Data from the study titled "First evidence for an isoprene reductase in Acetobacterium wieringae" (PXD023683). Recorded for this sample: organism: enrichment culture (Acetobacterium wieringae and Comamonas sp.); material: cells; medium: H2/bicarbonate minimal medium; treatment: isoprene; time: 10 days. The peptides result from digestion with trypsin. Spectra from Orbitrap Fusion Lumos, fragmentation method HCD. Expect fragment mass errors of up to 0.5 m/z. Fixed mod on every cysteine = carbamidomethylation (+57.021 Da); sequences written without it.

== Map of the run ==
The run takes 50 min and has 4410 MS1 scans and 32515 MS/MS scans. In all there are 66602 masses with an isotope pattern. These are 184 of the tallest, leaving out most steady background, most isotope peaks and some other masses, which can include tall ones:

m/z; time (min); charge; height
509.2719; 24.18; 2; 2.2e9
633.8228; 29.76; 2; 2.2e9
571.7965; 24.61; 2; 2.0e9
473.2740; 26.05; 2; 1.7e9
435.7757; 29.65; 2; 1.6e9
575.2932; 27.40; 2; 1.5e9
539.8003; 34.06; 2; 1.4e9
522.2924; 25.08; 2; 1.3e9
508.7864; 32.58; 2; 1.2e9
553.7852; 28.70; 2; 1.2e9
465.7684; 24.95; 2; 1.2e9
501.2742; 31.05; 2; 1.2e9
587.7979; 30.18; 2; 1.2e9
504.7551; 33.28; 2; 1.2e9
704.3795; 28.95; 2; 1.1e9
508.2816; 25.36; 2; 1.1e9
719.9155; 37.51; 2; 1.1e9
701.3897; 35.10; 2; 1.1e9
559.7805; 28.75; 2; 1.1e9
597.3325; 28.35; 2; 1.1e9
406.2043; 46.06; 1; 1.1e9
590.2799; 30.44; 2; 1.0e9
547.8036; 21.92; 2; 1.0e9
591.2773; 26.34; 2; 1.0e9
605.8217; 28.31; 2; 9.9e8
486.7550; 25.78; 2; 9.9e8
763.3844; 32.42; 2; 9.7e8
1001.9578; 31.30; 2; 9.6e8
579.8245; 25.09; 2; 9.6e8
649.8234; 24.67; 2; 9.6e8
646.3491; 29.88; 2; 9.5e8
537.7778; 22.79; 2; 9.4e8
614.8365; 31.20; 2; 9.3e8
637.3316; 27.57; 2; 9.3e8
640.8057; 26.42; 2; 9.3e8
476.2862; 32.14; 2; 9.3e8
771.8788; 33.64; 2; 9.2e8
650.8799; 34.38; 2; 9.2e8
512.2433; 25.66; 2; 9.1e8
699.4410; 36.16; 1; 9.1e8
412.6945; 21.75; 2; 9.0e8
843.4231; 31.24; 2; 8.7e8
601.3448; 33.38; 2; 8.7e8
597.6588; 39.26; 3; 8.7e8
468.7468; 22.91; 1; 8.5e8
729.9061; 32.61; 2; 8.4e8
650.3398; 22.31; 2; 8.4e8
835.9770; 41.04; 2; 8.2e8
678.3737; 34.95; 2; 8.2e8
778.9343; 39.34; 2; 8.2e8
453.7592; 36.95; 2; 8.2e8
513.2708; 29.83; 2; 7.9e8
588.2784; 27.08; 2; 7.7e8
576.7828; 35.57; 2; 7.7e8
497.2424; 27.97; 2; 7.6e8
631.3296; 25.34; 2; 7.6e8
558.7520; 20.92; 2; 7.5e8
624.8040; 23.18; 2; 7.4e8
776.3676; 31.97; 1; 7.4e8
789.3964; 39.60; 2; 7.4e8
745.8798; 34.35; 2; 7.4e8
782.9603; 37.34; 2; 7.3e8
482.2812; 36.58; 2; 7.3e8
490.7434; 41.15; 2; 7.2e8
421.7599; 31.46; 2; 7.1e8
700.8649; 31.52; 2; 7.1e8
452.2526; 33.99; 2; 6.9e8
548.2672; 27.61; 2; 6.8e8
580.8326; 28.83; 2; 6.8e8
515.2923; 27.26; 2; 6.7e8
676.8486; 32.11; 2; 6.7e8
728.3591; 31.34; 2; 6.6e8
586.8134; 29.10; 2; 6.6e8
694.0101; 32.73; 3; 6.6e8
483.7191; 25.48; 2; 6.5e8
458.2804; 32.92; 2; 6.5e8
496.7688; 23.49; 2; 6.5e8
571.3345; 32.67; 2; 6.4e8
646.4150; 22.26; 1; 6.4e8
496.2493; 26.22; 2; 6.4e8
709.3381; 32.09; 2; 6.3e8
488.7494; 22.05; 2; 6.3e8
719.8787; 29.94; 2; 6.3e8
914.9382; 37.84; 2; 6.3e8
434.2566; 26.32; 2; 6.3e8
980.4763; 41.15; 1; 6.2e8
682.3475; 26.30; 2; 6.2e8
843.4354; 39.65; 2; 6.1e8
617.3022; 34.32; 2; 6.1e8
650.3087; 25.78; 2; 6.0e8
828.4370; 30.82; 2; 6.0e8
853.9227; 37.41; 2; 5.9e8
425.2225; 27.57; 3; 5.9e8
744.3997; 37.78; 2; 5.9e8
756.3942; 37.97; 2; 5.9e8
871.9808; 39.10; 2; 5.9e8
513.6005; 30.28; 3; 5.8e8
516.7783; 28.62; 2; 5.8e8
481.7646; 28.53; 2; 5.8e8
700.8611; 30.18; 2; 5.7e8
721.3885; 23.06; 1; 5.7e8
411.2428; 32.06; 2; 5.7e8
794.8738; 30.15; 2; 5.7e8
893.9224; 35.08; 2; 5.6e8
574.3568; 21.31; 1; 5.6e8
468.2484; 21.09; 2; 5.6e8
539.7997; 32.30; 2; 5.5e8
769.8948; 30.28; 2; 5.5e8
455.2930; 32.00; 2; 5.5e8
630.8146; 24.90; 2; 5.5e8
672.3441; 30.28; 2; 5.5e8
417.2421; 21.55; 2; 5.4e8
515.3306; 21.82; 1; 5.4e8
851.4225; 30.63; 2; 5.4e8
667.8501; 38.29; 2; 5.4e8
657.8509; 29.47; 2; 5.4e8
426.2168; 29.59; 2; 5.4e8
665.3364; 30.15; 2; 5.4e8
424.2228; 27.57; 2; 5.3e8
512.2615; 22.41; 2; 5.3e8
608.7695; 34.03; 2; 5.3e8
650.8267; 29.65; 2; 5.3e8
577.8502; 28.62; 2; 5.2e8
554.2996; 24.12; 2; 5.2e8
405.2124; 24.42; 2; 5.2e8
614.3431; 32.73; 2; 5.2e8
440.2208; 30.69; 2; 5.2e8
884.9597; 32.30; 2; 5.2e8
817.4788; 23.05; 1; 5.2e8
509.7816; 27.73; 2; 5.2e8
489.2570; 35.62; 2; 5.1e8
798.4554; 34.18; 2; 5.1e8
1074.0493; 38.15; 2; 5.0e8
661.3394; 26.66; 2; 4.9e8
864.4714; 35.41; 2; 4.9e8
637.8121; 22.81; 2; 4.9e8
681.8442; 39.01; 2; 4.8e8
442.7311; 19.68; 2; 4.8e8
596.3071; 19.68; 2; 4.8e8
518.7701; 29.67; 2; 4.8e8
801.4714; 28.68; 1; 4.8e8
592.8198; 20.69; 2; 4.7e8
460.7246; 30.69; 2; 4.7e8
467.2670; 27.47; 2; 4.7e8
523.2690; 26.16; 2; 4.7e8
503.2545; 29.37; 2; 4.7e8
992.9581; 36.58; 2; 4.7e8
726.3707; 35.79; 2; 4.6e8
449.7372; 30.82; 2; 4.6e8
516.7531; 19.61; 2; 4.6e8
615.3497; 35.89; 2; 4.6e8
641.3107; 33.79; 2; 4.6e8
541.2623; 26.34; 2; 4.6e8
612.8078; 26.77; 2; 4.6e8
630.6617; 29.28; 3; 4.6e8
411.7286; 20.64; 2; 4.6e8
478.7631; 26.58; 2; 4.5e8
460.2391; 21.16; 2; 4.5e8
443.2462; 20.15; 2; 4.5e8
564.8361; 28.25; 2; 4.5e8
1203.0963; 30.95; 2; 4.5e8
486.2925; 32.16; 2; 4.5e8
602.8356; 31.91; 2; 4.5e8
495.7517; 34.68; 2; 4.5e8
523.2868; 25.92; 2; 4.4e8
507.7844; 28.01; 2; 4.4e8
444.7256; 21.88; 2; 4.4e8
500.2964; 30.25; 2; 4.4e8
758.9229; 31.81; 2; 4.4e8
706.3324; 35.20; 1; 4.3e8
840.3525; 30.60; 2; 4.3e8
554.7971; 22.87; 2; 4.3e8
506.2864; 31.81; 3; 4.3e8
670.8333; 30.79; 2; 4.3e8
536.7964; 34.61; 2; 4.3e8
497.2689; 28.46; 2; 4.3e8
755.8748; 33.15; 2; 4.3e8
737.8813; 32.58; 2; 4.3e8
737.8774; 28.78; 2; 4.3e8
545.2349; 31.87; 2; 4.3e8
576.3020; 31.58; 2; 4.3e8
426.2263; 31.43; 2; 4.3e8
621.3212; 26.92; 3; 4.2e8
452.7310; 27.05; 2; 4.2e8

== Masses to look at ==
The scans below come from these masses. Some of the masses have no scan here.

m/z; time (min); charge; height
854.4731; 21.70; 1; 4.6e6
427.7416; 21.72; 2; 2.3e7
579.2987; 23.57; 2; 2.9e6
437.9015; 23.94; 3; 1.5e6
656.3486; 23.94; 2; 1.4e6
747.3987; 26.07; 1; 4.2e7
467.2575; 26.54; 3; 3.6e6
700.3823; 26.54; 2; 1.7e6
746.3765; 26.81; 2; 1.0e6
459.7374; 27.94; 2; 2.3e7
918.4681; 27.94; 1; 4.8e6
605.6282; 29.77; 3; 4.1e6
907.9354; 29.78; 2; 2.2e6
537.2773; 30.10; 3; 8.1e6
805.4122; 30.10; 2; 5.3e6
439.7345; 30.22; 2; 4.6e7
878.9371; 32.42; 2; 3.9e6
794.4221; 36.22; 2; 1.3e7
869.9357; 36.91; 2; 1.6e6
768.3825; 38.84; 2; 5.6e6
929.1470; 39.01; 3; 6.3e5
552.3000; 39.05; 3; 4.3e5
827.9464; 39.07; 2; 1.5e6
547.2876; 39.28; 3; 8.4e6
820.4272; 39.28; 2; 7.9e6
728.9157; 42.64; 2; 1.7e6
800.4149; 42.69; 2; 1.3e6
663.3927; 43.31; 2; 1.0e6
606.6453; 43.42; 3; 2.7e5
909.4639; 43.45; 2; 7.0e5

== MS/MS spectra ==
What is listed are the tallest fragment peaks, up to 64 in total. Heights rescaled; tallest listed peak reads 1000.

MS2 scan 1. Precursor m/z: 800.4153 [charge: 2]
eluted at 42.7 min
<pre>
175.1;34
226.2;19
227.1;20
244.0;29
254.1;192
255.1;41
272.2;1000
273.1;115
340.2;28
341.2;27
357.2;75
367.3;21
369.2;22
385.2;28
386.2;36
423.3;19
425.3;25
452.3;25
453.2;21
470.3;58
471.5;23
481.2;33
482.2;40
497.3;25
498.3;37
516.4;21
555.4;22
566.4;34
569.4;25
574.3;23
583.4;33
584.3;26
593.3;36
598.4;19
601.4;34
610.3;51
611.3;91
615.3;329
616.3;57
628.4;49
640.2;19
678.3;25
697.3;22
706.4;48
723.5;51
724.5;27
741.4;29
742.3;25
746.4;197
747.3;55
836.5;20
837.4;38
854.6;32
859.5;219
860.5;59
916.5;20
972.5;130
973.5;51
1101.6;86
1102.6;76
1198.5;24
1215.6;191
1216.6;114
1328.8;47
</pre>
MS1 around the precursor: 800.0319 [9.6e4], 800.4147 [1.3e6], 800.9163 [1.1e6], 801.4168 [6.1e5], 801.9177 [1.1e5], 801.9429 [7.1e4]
ID: GTLINELLMPMDPR 99%
What each peak is:
mz,ion
175.1,y1
254.1,b3-H2O or y2-H2O
272.2,y2 or b3
367.3,b4-H2O
369.2,y3-H2O
385.2,b4
598.4,y5-NH3
610.3,b6-H2O
611.3,b6-NH3
615.3,y5
616.3,y5 13C
628.4,b6
723.5,b7-H2O
741.4,b7
746.4,y6
747.3,y6 13C
836.5,b8-H2O
837.4,b8-NH3
854.6,b8
859.5,y7
860.5,y7 13C
972.5,y8
973.5,y8 13C
1101.6,y9
1102.6,y9 13C
1198.5,y10-NH3
1215.6,y10
1216.6,y10 13C

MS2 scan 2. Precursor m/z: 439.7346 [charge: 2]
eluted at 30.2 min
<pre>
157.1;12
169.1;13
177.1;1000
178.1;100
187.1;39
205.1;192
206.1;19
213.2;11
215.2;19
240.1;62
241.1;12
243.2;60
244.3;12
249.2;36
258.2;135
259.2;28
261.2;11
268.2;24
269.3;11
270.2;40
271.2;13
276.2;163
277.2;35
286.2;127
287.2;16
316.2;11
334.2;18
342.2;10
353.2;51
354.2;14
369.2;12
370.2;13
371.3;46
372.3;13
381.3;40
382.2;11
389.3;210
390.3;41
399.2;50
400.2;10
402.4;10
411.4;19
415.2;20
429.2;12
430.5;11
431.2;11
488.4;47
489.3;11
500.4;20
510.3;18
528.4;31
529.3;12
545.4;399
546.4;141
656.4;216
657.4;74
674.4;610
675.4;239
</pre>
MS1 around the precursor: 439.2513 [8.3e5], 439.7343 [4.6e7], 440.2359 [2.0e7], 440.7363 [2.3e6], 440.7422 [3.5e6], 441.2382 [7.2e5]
ID: GFEGVLEK 99%
What each peak is:
mz,ion
177.1,a2
187.1,b2-H2O
205.1,b2
258.2,y2-H2O
276.2,y2
371.3,y3-H2O
389.3,y3
390.3,y3 13C
488.4,y4
489.3,y4 13C
528.4,y5-NH3
529.3,y5-NH3 13C
545.4,y5
546.4,y5 13C
656.4,y6-H2O
674.4,y6
675.4,y6 13C

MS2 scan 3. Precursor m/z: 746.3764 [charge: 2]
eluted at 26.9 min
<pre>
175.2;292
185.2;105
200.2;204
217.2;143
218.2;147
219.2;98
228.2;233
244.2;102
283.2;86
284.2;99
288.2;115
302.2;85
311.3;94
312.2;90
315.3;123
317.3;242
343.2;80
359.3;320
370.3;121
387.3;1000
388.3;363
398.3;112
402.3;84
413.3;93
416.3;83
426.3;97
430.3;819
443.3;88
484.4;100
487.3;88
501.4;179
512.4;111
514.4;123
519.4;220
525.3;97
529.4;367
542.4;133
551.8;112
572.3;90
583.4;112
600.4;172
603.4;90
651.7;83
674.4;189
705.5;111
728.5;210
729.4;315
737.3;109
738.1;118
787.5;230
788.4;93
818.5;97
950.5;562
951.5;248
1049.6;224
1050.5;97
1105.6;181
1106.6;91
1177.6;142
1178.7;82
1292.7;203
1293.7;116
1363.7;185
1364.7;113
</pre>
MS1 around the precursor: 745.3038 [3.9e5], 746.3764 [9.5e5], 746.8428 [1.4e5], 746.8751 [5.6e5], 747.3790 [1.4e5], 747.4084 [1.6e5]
ID: KADQVYLATDPDR 99%
What each peak is:
mz,ion
175.2,y1
200.2,b2
315.3,b3
370.3,y3-NH3
387.3,y3
388.3,y3 13C
426.3,b4-NH3
443.3,b4
514.4,a5
525.3,b5-NH3
542.4,b5
603.4,y5
674.4,y6
705.5,b6
737.3,precursor-H2O^2
787.5,y7
788.4,y7 13C
818.5,b7
950.5,y8
951.5,y8 13C
1049.6,y9
1050.5,y9 13C
1105.6,b10
1106.6,b10 13C
1177.6,y10
1178.7,y10 13C
1292.7,y11
1293.7,y11 13C
1363.7,y12
1364.7,y12 13C

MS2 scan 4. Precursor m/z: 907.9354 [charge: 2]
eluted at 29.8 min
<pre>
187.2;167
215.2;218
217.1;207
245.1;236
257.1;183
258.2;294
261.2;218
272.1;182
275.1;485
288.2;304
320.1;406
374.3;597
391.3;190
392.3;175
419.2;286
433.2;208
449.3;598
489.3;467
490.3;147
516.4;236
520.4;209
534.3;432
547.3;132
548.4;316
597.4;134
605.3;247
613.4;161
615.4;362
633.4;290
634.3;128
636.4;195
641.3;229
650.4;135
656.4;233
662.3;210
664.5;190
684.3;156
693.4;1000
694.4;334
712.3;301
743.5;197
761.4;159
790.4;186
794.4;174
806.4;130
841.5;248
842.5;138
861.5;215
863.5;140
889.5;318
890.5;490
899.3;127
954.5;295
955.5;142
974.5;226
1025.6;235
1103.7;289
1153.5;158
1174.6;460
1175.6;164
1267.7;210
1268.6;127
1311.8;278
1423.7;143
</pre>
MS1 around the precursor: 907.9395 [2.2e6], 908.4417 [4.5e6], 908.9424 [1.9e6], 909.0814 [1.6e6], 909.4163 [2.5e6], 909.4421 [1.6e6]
ID: MLMQHAELAQNVGMNK 99%
What each peak is:
mz,ion
217.1,a2
245.1,b2
261.2,y2
374.3,y3-H2O
449.3,y4
548.4,y5
613.4,a5
641.3,b5
656.4,y12^2
662.3,y6
684.3,a6 or b12^2
712.3,b6
790.4,y7
841.5,b7
842.5,b7 13C
861.5,y8
899.3,precursor-H2O^2
954.5,b8
955.5,b8 13C
974.5,y9
1025.6,b9
1103.7,y10
1153.5,b10
1174.6,y11
1175.6,y11 13C
1267.7,b11
1268.6,b11 13C
1311.8,y12
1423.7,b13

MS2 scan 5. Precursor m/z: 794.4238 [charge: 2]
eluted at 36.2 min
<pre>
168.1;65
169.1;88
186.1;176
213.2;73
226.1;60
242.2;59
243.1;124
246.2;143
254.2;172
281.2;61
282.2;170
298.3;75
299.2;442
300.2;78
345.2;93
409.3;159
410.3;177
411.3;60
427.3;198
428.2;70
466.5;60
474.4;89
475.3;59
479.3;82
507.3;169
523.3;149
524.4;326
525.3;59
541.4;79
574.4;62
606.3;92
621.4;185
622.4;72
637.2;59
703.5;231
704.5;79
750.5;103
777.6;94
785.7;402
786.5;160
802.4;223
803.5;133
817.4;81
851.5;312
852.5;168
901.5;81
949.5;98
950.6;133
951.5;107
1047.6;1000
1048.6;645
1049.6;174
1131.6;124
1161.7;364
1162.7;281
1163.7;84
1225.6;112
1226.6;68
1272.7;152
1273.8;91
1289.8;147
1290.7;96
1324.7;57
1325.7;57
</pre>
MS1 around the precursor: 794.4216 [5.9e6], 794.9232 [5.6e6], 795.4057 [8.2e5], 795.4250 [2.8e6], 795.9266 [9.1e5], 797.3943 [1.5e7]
ID: QGIQNPVTEFEVVK 99%
What each peak is:
mz,ion
168.1,b2-H2O
169.1,b2-NH3
186.1,b2
246.2,y2
281.2,b3-H2O
282.2,b3-NH3
299.2,b3
345.2,y3
409.3,b4-H2O
410.3,b4-NH3
411.3,b4-NH3 13C
427.3,b4
428.2,b4 13C
474.4,y4
523.3,b5-H2O
524.4,y9^2 or b5-NH3
541.4,b5
621.4,y5
622.4,y5 13C
750.5,y6
785.7,precursor-H2O^2
851.5,y7
852.5,y7 13C
949.5,b9-H2O
950.6,y8
1047.6,y9
1048.6,y9 13C
1161.7,y10
1162.7,y10 13C
1225.6,b11-H2O
1272.7,y11-NH3
1273.8,y11-NH3 13C
1289.8,y11
1290.7,y11 13C
1324.7,b12-H2O

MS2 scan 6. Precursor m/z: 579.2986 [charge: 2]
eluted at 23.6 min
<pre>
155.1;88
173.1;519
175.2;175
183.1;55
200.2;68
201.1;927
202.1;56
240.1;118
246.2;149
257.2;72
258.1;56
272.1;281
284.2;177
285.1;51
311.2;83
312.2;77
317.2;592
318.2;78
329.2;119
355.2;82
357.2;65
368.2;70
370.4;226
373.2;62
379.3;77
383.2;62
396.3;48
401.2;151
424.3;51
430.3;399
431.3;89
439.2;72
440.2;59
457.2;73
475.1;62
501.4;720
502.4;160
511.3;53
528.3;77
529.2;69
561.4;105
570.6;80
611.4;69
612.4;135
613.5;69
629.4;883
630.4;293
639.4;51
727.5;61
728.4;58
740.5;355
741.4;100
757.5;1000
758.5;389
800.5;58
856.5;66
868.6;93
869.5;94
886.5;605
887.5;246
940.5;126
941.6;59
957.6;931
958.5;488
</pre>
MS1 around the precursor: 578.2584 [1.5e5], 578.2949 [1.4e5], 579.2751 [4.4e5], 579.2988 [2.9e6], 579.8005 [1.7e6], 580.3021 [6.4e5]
ID: AEAEQQAIAAR 99%
What each peak is:
mz,ion
173.1,a2
175.2,y1
183.1,b2-H2O
201.1,b2
246.2,y2
272.1,b3
317.2,y3
373.2,a4
379.3,y7^2
383.2,b4-H2O
401.2,b4
430.3,y4
431.3,y4 13C
501.4,y5
502.4,y5 13C
511.3,b5-H2O
529.2,b5
611.4,y6-H2O
612.4,y6-NH3
613.5,y6-NH3 13C
629.4,y6
630.4,y6 13C
639.4,b6-H2O
728.4,b7
740.5,y7-NH3
741.4,y7-NH3 13C
757.5,y7
758.5,y7 13C
868.6,y8-H2O
869.5,y8-NH3
886.5,y8
887.5,y8 13C
940.5,y9-NH3
941.6,y9-NH3 13C
957.6,y9
958.5,y9 13C

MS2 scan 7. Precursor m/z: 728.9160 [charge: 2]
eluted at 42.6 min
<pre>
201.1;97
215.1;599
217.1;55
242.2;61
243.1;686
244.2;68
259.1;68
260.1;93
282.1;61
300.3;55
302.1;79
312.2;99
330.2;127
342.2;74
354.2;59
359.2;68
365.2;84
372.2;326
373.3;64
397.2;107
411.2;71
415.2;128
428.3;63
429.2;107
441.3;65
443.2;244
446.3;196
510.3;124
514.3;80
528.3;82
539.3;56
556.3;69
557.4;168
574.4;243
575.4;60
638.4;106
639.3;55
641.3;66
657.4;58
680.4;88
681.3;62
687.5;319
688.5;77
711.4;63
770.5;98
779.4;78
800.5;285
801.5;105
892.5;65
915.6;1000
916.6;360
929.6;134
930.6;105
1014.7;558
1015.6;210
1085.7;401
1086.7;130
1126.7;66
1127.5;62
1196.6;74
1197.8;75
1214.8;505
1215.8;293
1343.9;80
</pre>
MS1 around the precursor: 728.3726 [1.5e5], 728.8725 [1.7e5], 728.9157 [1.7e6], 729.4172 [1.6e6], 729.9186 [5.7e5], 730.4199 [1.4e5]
ID: LEEAVDLIQSVLK 99%
What each peak is:
mz,ion
215.1,a2
242.2,y2-H2O
243.1,b2
260.1,y2
354.2,b3-H2O
359.2,y3
372.2,b3
373.3,b3 13C
415.2,a4
428.3,y4-H2O
443.2,b4
446.3,y4
514.3,a5
556.3,y5-H2O
557.4,y5-NH3
574.4,y5
575.4,y5 13C
657.4,b6
687.5,y6
688.5,y6 13C
770.5,b7
800.5,y7
801.5,y7 13C
915.6,y8
916.6,y8 13C
1014.7,y9
1015.6,y9 13C
1085.7,y10
1086.7,y10 13C
1196.6,y11-H2O
1214.8,y11
1215.8,y11 13C
1343.9,y12

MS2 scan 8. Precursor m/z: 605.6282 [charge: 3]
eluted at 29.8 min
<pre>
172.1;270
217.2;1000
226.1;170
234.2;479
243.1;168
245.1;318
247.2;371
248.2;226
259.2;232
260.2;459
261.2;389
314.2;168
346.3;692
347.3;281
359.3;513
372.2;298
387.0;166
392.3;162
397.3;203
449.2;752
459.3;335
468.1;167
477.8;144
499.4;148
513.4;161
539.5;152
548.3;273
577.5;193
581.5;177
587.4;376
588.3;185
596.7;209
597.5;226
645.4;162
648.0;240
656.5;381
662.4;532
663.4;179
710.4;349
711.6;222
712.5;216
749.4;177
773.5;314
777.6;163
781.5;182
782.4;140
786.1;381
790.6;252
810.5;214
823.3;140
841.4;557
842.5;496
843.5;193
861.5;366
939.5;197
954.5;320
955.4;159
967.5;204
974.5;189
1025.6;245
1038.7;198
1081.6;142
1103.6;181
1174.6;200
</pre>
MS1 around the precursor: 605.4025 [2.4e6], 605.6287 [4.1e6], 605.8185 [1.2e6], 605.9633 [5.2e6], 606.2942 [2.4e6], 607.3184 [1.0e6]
Same neutral mass as scan 4, at another charge and at about the same time. Shared peaks include scan 4's y5, y6, y7, y8, y9, y10, y11 and y12^2.
ID: MLMQHAELAQNVGMNK 99%
What each peak is:
mz,ion
217.2,a2
245.1,b2
261.2,y2
392.3,y3
449.2,y4
477.8,b8^2
513.4,b9^2
548.3,y5
577.5,b10^2
645.4,y6-NH3
656.5,y12^2
662.4,y6
663.4,y6 13C
786.1,y14^2
790.6,y7
823.3,b7-H2O
841.4,b7
861.5,y8
954.5,b8
955.4,b8 13C
974.5,y9
1025.6,b9
1103.6,y10
1174.6,y11

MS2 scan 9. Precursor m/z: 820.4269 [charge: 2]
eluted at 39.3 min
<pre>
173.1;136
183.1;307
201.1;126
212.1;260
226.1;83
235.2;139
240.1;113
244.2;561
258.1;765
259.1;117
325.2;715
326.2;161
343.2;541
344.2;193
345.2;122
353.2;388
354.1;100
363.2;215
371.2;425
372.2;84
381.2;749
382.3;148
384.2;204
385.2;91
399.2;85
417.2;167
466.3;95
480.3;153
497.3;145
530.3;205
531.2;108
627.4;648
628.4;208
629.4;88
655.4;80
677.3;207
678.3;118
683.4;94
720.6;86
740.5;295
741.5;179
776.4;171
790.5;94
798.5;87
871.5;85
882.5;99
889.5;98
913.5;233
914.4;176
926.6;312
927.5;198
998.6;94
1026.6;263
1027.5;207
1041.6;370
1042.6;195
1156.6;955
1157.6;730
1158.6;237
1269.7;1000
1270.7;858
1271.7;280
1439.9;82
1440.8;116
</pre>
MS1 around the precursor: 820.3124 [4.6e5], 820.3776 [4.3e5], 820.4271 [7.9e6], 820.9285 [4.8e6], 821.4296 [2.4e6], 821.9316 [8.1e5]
ID: EAGIIDDWIFVHPK 99%
What each peak is:
mz,ion
173.1,a2
183.1,b2-H2O
201.1,b2
226.1,y2-H2O
240.1,b3-H2O
244.2,y2
258.1,b3
343.2,a4
353.2,b4-H2O
354.1,b4-H2O 13C
363.2,y3-H2O
371.2,b4
372.2,b4 13C
381.2,y3
382.3,y3 13C
466.3,b5-H2O
480.3,y4
627.4,y5
628.4,y5 13C
720.6,y12^2
740.5,y6
741.5,y6 13C
882.5,b8-H2O
926.6,y7
927.5,y7 13C
1041.6,y8
1042.6,y8 13C
1156.6,y9
1157.6,y9 13C
1269.7,y10
1270.7,y10 13C
1439.9,y12

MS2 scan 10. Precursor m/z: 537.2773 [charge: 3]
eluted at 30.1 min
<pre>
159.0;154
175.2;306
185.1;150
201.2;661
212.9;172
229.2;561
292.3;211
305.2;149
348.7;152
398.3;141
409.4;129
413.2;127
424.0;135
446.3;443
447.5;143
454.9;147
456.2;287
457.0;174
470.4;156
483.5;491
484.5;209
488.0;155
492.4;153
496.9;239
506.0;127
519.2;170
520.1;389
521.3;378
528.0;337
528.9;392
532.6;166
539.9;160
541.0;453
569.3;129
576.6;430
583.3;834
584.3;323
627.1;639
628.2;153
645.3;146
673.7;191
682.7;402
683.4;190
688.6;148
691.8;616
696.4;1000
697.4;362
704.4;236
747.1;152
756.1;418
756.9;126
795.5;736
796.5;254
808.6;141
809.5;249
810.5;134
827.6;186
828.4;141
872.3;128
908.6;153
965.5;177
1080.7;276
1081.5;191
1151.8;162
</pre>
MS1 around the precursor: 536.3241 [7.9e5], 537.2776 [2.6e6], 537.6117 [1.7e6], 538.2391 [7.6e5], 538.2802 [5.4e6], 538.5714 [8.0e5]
ID: VEETADGLVIHGVDR 99%
What each peak is:
mz,ion
175.2,y1
201.2,a2
229.2,b2
292.3,y5^2
348.7,y6^2
398.3,y7^2
446.3,y4
454.9,y8^2
483.5,y9^2
541.0,y10^2
576.6,y11^2
583.3,y5
584.3,y5 13C
627.1,y12^2
645.3,b6
691.8,y13^2
696.4,y6
697.4,y6 13C
747.1,y14-H2O^2
756.1,y14^2
795.5,y7
796.5,y7 13C
908.6,y8
965.5,y9
1080.7,y10
1081.5,y10 13C
1151.8,y11

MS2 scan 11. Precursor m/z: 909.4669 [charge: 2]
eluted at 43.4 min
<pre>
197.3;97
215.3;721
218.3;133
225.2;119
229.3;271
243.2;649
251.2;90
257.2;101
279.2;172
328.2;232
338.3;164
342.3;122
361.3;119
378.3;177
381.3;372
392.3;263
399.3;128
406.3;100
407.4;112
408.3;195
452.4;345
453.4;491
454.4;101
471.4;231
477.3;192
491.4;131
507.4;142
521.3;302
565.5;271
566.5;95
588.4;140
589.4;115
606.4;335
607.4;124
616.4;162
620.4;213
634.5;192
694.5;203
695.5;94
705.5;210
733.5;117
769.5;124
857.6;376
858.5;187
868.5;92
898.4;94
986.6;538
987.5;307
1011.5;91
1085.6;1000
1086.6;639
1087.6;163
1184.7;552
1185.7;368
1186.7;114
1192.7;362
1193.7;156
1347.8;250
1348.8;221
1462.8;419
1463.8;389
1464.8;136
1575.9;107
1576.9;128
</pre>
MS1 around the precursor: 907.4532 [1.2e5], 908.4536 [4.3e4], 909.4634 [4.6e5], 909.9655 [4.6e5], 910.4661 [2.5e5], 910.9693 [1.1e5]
ID: ELIDYVVEYELAYAK 99%
What each peak is:
mz,ion
215.3,a2
218.3,y2
225.2,b2-H2O
243.2,b2
328.2,a3
338.3,b3-H2O
381.3,y3
452.4,y4
453.4,b4-H2O
454.4,b4-H2O 13C
471.4,b4
565.5,y5
566.5,y5 13C
606.4,a5
616.4,b5-H2O
634.5,b5
694.5,y6
695.5,y6 13C
705.5,a6
733.5,b6
857.6,y7
858.5,y7 13C
986.6,y8
987.5,y8 13C
1085.6,y9
1086.6,y9 13C
1184.7,y10
1185.7,y10 13C
1347.8,y11
1462.8,y12
1463.8,y12 13C
1575.9,y13
1576.9,y13 13C

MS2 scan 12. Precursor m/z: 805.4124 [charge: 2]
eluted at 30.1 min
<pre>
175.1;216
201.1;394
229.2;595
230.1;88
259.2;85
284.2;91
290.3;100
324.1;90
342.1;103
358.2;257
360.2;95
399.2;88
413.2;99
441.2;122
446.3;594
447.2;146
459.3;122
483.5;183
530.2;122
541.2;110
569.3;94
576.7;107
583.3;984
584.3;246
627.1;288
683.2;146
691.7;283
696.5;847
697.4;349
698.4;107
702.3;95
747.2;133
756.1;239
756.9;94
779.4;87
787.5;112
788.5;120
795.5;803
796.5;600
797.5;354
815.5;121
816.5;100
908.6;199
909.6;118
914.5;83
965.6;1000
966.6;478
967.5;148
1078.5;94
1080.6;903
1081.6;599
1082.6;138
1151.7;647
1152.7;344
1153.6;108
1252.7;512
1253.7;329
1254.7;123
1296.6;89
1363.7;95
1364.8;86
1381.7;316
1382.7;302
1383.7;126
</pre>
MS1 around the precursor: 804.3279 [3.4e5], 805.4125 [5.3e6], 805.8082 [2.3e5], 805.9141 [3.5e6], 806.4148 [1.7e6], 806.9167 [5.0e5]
Same neutral mass as scan 10, at another charge and at about the same time. Shared peaks include that scan's y7, y8, y9, y9^2, y10, y11, y12^2 and y14^2.
ID: VEETADGLVIHGVDR 99%
What each peak is:
mz,ion
175.1,y1
201.1,a2
229.2,b2
290.3,y2
358.2,b3
441.2,b4-H2O
446.3,y4
447.2,y4 13C
459.3,b4
483.5,y9^2
530.2,b5
583.3,y5
584.3,y5 13C
627.1,y12^2
696.5,y6
697.4,y6 13C
702.3,b7
756.1,y14^2
795.5,y7
815.5,b8
908.6,y8
909.6,y8 13C
914.5,b9
965.6,y9
966.6,y9 13C
1080.6,y10
1081.6,y10 13C
1151.7,y11
1152.7,y11 13C
1252.7,y12
1253.7,y12 13C
1363.7,y13-H2O
1381.7,y13
1382.7,y13 13C

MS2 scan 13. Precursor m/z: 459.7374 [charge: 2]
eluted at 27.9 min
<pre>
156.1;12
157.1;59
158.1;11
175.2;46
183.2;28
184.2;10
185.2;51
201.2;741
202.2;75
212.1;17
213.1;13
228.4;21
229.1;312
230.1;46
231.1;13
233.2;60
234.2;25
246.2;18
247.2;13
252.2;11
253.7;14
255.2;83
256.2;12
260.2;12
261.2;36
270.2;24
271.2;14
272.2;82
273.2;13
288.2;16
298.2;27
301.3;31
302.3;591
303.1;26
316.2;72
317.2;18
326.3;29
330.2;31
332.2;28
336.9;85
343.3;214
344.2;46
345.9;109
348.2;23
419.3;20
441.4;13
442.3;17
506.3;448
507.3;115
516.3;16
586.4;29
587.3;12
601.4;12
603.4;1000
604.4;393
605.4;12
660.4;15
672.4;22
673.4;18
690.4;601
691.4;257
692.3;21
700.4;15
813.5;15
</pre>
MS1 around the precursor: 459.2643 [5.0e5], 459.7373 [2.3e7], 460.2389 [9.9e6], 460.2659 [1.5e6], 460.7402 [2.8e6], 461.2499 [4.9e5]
ID: DLSPYAPR 99%
What each peak is:
mz,ion
157.1,y1-H2O
175.2,y1
201.2,a2
229.1,b2
255.2,y2-NH3
272.2,y2
298.2,b3-H2O
302.3,y5^2
316.2,b3
326.3,y3-NH3
336.9,y6-H2O^2
343.3,y3
345.9,y6^2
506.3,y4
507.3,y4 13C
586.4,y5-NH3
587.3,y5-NH3 13C
603.4,y5
604.4,y5 13C
672.4,y6-H2O
690.4,y6
691.4,y6 13C

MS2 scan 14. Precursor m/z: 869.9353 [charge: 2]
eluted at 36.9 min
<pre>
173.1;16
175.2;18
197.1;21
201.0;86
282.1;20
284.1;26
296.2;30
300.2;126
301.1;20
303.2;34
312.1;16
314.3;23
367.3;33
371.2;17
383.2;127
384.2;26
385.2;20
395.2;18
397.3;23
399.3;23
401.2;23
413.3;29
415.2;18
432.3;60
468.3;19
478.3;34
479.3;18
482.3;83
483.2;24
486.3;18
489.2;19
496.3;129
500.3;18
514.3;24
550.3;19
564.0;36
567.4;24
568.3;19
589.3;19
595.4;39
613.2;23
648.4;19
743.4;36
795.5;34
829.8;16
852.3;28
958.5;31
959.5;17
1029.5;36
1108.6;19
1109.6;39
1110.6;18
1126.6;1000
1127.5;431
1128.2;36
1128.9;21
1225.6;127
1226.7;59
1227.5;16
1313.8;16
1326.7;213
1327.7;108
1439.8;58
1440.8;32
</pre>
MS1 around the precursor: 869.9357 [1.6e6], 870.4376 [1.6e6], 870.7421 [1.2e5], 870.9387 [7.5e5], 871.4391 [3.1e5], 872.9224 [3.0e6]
ID: EAVITVPAYFTDEQR 99%
What each peak is:
mz,ion
175.2,y1
201.0,b2
300.2,b3
303.2,y2
413.3,b4
432.3,y3
496.3,b5-H2O
514.3,b5
564.0,y9^2
595.4,b6-H2O
795.5,y6
958.5,y7
959.5,y7 13C
1029.5,y8
1109.6,y9-NH3
1110.6,y9-NH3 13C
1126.6,y9
1127.5,y9 13C
1225.6,y10
1226.7,y10 13C
1326.7,y11
1327.7,y11 13C
1439.8,y12
1440.8,y12 13C

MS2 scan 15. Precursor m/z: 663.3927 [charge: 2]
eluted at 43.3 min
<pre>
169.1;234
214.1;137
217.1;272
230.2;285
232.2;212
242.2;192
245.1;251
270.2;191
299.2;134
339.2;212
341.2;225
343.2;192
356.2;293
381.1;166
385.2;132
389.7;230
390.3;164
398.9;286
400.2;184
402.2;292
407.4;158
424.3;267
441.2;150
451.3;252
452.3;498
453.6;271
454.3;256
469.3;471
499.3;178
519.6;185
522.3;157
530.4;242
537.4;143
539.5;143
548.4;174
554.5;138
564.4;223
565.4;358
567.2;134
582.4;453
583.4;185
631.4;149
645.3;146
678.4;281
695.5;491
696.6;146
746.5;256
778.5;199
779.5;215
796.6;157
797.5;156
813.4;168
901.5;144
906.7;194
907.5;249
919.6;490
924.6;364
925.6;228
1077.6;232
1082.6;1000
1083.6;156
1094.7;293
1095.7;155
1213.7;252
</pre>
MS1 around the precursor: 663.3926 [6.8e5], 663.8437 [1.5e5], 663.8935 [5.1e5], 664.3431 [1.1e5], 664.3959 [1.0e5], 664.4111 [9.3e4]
ID: QLNILLTQLGVN 99%
What each peak is:
mz,ion
214.1,y2-H2O or a2
232.2,y2
242.2,b2
339.2,b3-NH3
356.2,b3
402.2,y4
451.3,b4-H2O
452.3,b4-NH3
469.3,b4
530.4,y5
564.4,b5-H2O
565.4,b5-NH3
582.4,b5
583.4,b5 13C
631.4,y6
678.4,b6-NH3
695.5,b6
696.6,b6 13C
778.5,b7-H2O
779.5,b7-NH3
796.6,b7
906.7,b8-H2O
907.5,b8-NH3
924.6,b8
925.6,b8 13C
1077.6,b10-NH3
1094.7,b10
1095.7,b10 13C

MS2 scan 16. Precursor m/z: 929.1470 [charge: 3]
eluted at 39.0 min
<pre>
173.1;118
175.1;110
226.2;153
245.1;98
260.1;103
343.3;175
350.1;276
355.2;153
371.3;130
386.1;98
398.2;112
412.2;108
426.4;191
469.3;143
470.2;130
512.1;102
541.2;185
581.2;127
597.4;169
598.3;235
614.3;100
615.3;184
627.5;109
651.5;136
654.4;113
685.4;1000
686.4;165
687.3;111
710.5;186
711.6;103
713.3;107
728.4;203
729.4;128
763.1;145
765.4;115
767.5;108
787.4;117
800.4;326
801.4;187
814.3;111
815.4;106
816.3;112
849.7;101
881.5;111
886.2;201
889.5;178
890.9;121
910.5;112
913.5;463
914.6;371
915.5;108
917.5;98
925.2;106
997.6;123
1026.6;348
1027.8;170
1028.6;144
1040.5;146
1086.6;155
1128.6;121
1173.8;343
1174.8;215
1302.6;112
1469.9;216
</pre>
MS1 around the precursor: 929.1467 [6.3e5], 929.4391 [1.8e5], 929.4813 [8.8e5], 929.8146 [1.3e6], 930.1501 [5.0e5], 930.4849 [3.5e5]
ID: TVGSAAQITVSPQEDGAFILDPQAEIK 90%
What each peak is:
mz,ion
173.1,a2
260.1,y2
343.3,y6^2
371.3,y3-H2O
398.2,b5-H2O
469.3,b6-H2O
598.3,b7-NH3
615.3,b7
651.5,y12^2
685.4,y6
686.4,y6 13C
710.5,b8-H2O
711.6,b8-H2O 13C
728.4,b8
800.4,y7
801.4,y7 13C
886.2,y16^2
910.5,b10-H2O
913.5,y8
997.6,b11-H2O
1026.6,y9
1027.8,y9 13C
1173.8,y10
1174.8,y10 13C

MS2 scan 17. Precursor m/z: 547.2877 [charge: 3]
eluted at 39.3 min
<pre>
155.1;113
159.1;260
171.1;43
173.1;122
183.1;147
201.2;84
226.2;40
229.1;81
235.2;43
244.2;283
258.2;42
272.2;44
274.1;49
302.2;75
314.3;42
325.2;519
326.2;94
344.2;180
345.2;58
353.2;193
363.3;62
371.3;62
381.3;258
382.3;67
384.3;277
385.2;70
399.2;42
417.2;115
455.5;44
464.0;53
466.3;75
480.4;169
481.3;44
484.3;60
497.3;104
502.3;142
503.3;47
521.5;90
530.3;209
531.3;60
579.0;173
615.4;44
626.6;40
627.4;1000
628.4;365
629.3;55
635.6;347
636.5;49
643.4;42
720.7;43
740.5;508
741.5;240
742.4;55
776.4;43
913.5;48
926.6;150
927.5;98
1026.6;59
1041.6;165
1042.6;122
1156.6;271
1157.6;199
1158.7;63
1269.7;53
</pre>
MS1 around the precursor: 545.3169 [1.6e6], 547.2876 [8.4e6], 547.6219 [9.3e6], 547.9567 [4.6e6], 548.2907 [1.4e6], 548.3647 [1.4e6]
Same neutral mass as scan 9, at another charge and at about the same time. The peaks in common include that scan's y4, y5, y6, y7, y8, y9, y10 and y12^2.
ID: EAGIIDDWIFVHPK 99%
What each peak is:
mz,ion
159.1,immonium W
173.1,a2
183.1,b2-H2O
201.2,b2
226.2,y2-H2O
244.2,y2
258.2,b3
314.3,y5^2
353.2,b4-H2O
363.3,y3-H2O
371.3,b4
381.3,y3
382.3,y3 13C
464.0,y7^2
466.3,b5-H2O
480.4,y4
481.3,y4 13C
484.3,b5
521.5,y8^2
579.0,y9^2
626.6,y10-H2O^2
627.4,y5
628.4,y5 13C
635.6,y10^2
720.7,y12^2
740.5,y6
741.5,y6 13C
926.6,y7
927.5,y7 13C
1041.6,y8
1042.6,y8 13C
1156.6,y9
1157.6,y9 13C
1269.7,y10

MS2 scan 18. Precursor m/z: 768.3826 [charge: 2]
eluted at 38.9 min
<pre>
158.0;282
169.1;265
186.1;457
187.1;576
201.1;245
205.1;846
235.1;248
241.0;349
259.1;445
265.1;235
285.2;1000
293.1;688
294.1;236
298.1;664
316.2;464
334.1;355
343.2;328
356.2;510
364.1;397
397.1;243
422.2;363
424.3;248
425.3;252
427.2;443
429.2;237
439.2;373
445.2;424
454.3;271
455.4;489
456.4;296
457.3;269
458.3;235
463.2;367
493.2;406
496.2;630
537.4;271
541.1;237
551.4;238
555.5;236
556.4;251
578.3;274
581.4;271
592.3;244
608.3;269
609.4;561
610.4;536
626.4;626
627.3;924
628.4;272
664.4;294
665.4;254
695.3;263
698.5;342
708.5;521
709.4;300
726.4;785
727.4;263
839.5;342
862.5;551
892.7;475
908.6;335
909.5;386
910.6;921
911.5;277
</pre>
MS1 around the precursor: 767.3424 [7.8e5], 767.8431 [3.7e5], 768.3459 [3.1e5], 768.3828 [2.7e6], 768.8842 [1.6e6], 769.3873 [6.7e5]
ID: NAVATGLVLAYEEGE 99%
What each peak is:
mz,ion
169.1,b2-NH3
186.1,b2
205.1,y2
285.2,b3
334.1,y3
356.2,b4
429.2,a5
439.2,b5-H2O
457.3,b5
463.2,y4
496.2,b6-H2O
608.3,y5-H2O
609.4,b7-H2O
626.4,y5
627.3,b7
628.4,b7 13C
708.5,b8-H2O
726.4,b8
727.4,b8 13C
839.5,b9
909.5,y8
910.6,b10
911.5,b10 13C

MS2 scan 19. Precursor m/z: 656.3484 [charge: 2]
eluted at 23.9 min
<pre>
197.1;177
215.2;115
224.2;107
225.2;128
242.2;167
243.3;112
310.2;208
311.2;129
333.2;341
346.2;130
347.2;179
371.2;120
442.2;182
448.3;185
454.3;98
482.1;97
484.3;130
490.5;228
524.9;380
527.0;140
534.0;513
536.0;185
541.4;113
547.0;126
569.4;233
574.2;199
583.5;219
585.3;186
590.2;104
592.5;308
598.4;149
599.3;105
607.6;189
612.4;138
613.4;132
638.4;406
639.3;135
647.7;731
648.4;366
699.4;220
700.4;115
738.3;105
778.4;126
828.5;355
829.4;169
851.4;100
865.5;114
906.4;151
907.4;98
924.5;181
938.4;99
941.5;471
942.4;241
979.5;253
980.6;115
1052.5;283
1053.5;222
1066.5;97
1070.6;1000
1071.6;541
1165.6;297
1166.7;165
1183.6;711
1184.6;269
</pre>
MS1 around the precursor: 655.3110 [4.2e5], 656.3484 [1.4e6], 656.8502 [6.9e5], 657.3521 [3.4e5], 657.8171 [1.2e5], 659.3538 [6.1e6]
ID: KLELENHDSVK 99%
What each peak is:
mz,ion
224.2,b2-H2O
225.2,b2-NH3
242.2,b2
333.2,y3
371.2,b3
448.3,y4
484.3,b4
490.5,b8^2
534.0,b9^2
536.0,y9^2
583.5,b10^2 or y10-H2O^2
585.3,y5
592.5,y10^2
647.7,precursor-H2O^2
699.4,y6
700.4,y6 13C
828.5,y7
829.4,y7 13C
941.5,y8
942.4,y8 13C
979.5,b8
980.6,b8 13C
1052.5,y9-H2O
1066.5,b9
1070.6,y9
1071.6,y9 13C
1165.6,b10
1183.6,y10
1184.6,y10 13C

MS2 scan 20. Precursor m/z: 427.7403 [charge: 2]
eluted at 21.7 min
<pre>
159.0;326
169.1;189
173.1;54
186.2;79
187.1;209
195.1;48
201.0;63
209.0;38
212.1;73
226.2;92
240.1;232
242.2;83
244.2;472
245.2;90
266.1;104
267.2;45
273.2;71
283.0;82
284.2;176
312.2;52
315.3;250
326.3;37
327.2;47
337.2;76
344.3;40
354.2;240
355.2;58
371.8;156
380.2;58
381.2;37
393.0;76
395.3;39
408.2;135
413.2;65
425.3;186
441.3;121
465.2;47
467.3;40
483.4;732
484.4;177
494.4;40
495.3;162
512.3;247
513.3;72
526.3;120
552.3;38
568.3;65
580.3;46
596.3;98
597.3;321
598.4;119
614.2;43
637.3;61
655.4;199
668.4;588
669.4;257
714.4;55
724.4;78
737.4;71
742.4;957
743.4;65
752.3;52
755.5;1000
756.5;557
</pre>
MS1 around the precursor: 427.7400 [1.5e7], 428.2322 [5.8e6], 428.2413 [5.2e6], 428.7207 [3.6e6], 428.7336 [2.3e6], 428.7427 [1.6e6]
ID: VSANPAAPK 95%
What each peak is:
mz,ion
159.0,a2
169.1,b2-H2O
187.1,b2
226.2,y2-H2O
240.1,b3-H2O
242.2,y5^2
244.2,y2
315.3,y3
354.2,b4-H2O
441.3,a5
483.4,y5
484.4,y5 13C
512.3,a6
580.3,y6-NH3
597.3,y6
598.4,y6 13C
668.4,y7
669.4,y7 13C
737.4,y8-H2O
755.5,y8
756.5,y8 13C

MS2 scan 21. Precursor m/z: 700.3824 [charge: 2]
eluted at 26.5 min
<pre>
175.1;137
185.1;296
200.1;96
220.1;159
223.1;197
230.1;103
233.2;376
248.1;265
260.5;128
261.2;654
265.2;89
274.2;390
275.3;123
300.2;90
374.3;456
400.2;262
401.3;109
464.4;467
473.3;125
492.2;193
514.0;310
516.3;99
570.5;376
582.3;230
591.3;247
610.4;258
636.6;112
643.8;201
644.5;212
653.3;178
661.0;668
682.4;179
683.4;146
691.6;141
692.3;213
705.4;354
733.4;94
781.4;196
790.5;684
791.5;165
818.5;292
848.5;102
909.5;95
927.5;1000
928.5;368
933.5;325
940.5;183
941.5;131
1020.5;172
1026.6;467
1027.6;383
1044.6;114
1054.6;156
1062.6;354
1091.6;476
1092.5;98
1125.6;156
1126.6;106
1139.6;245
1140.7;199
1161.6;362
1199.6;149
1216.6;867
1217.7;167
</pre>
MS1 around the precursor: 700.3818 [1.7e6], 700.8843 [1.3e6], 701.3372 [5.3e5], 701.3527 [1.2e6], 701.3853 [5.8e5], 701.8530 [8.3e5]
ID: IFLVHGEEEAKK 99%
What each peak is:
mz,ion
233.2,a2
261.2,b2
275.3,y2
374.3,b3
464.4,y8^2
473.3,b4
514.0,y9^2
570.5,y10^2
582.3,a5
610.4,b5
643.8,y11^2
691.6,precursor-H2O^2
733.4,y6
790.5,y7
791.5,y7 13C
909.5,y8-H2O
927.5,y8
928.5,y8 13C
1026.6,y9
1027.6,y9 13C
1054.6,b9
1125.6,b10
1126.6,b10 13C
1139.6,y10
1140.7,y10 13C

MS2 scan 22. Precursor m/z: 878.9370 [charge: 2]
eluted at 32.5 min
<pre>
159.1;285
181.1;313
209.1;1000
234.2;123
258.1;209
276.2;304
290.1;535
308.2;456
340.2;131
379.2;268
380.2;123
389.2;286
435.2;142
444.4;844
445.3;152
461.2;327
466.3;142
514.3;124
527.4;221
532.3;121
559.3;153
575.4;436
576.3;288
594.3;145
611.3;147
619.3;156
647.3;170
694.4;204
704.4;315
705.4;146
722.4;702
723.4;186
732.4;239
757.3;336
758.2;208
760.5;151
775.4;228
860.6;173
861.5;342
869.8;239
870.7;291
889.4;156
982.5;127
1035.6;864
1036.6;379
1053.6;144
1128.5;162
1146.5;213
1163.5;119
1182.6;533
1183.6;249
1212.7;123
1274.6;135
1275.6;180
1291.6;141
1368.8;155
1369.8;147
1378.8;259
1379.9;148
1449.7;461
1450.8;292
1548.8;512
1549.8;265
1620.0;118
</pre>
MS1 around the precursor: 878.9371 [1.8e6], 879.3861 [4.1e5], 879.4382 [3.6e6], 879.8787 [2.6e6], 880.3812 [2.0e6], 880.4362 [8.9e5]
ID: HAVASQQPYAEWLEK 99%
What each peak is:
mz,ion
159.1,immonium W
181.1,a2
209.1,b2
258.1,y2-H2O
276.2,y2
290.1,b3-H2O
308.2,b3
379.2,b4
389.2,y3
466.3,b5
527.4,b10^2
575.4,y4
594.3,b6
694.4,a7
704.4,y5
705.4,y5 13C
722.4,b7
723.4,b7 13C
775.4,y6
869.8,precursor-H2O^2
982.5,b9
1035.6,y8
1036.6,y8 13C
1053.6,b10
1146.5,y9-NH3
1163.5,y9
1182.6,b11
1183.6,b11 13C
1274.6,y10-NH3
1291.6,y10
1368.8,b12
1369.8,b12 13C
1378.8,y11
1379.9,y11 13C
1449.7,y12
1450.8,y12 13C
1548.8,y13
1549.8,y13 13C
1620.0,y14

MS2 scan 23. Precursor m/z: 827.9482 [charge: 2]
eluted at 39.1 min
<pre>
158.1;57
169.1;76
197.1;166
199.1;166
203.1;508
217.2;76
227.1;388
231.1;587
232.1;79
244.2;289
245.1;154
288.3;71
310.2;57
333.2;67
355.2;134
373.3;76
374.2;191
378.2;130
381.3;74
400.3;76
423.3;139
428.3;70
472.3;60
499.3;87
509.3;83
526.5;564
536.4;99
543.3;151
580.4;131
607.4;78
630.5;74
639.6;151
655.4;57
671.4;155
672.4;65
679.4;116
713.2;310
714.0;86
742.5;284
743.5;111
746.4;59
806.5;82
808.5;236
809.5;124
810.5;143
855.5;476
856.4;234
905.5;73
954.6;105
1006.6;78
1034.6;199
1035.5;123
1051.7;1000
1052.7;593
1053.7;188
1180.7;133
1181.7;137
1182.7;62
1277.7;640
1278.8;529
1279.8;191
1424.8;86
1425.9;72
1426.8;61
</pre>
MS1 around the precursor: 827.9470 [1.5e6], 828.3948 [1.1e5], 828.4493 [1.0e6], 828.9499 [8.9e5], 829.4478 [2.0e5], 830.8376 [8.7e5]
ID: MVFPEPVIAQAVEPK 99%
What each peak is:
mz,ion
203.1,a2
227.1,y2-NH3
231.1,b2
244.2,y2
355.2,y3-H2O
373.3,y3
378.2,b3
428.3,y8^2
472.3,y4
526.5,y10^2
543.3,y5
630.5,y12-H2O^2
639.6,y12^2
671.4,y6
672.4,y6 13C
713.2,y13^2
742.5,y7
743.5,y7 13C
855.5,y8
856.4,y8 13C
954.6,y9
1034.6,y10-NH3
1035.5,y10-NH3 13C
1051.7,y10
1052.7,y10 13C
1180.7,y11
1277.7,y12
1278.8,y12 13C
1424.8,y13
1425.9,y13 13C

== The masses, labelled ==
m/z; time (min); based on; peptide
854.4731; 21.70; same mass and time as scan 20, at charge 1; VSANPAAPK
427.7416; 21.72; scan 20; VSANPAAPK
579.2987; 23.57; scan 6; AEAEQQAIAAR
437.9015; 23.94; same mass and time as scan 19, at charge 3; KLELENHDSVK
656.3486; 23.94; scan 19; KLELENHDSVK
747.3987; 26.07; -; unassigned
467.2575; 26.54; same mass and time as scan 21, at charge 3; IFLVHGEEEAKK
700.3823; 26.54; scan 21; IFLVHGEEEAKK
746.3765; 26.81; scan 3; KADQVYLATDPDR
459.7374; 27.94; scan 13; DLSPYAPR
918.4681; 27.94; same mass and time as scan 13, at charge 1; DLSPYAPR
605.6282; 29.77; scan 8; MLMQHAELAQNVGMNK
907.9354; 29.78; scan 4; MLMQHAELAQNVGMNK
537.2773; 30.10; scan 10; VEETADGLVIHGVDR
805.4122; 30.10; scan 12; VEETADGLVIHGVDR
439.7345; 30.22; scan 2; GFEGVLEK
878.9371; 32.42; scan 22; HAVASQQPYAEWLEK
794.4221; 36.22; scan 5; QGIQNPVTEFEVVK
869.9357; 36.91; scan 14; EAVITVPAYFTDEQR
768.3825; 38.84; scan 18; NAVATGLVLAYEEGE
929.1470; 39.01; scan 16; TVGSAAQITVSPQEDGAFILDPQAEIK
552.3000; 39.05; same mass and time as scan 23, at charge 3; MVFPEPVIAQAVEPK
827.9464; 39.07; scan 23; MVFPEPVIAQAVEPK
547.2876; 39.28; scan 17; EAGIIDDWIFVHPK
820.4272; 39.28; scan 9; EAGIIDDWIFVHPK
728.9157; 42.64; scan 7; LEEAVDLIQSVLK
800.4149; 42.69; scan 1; GTLINELLMPMDPR
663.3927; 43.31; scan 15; QLNILLTQLGVN
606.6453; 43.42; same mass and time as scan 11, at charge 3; ELIDYVVEYELAYAK
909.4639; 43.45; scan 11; ELIDYVVEYELAYAK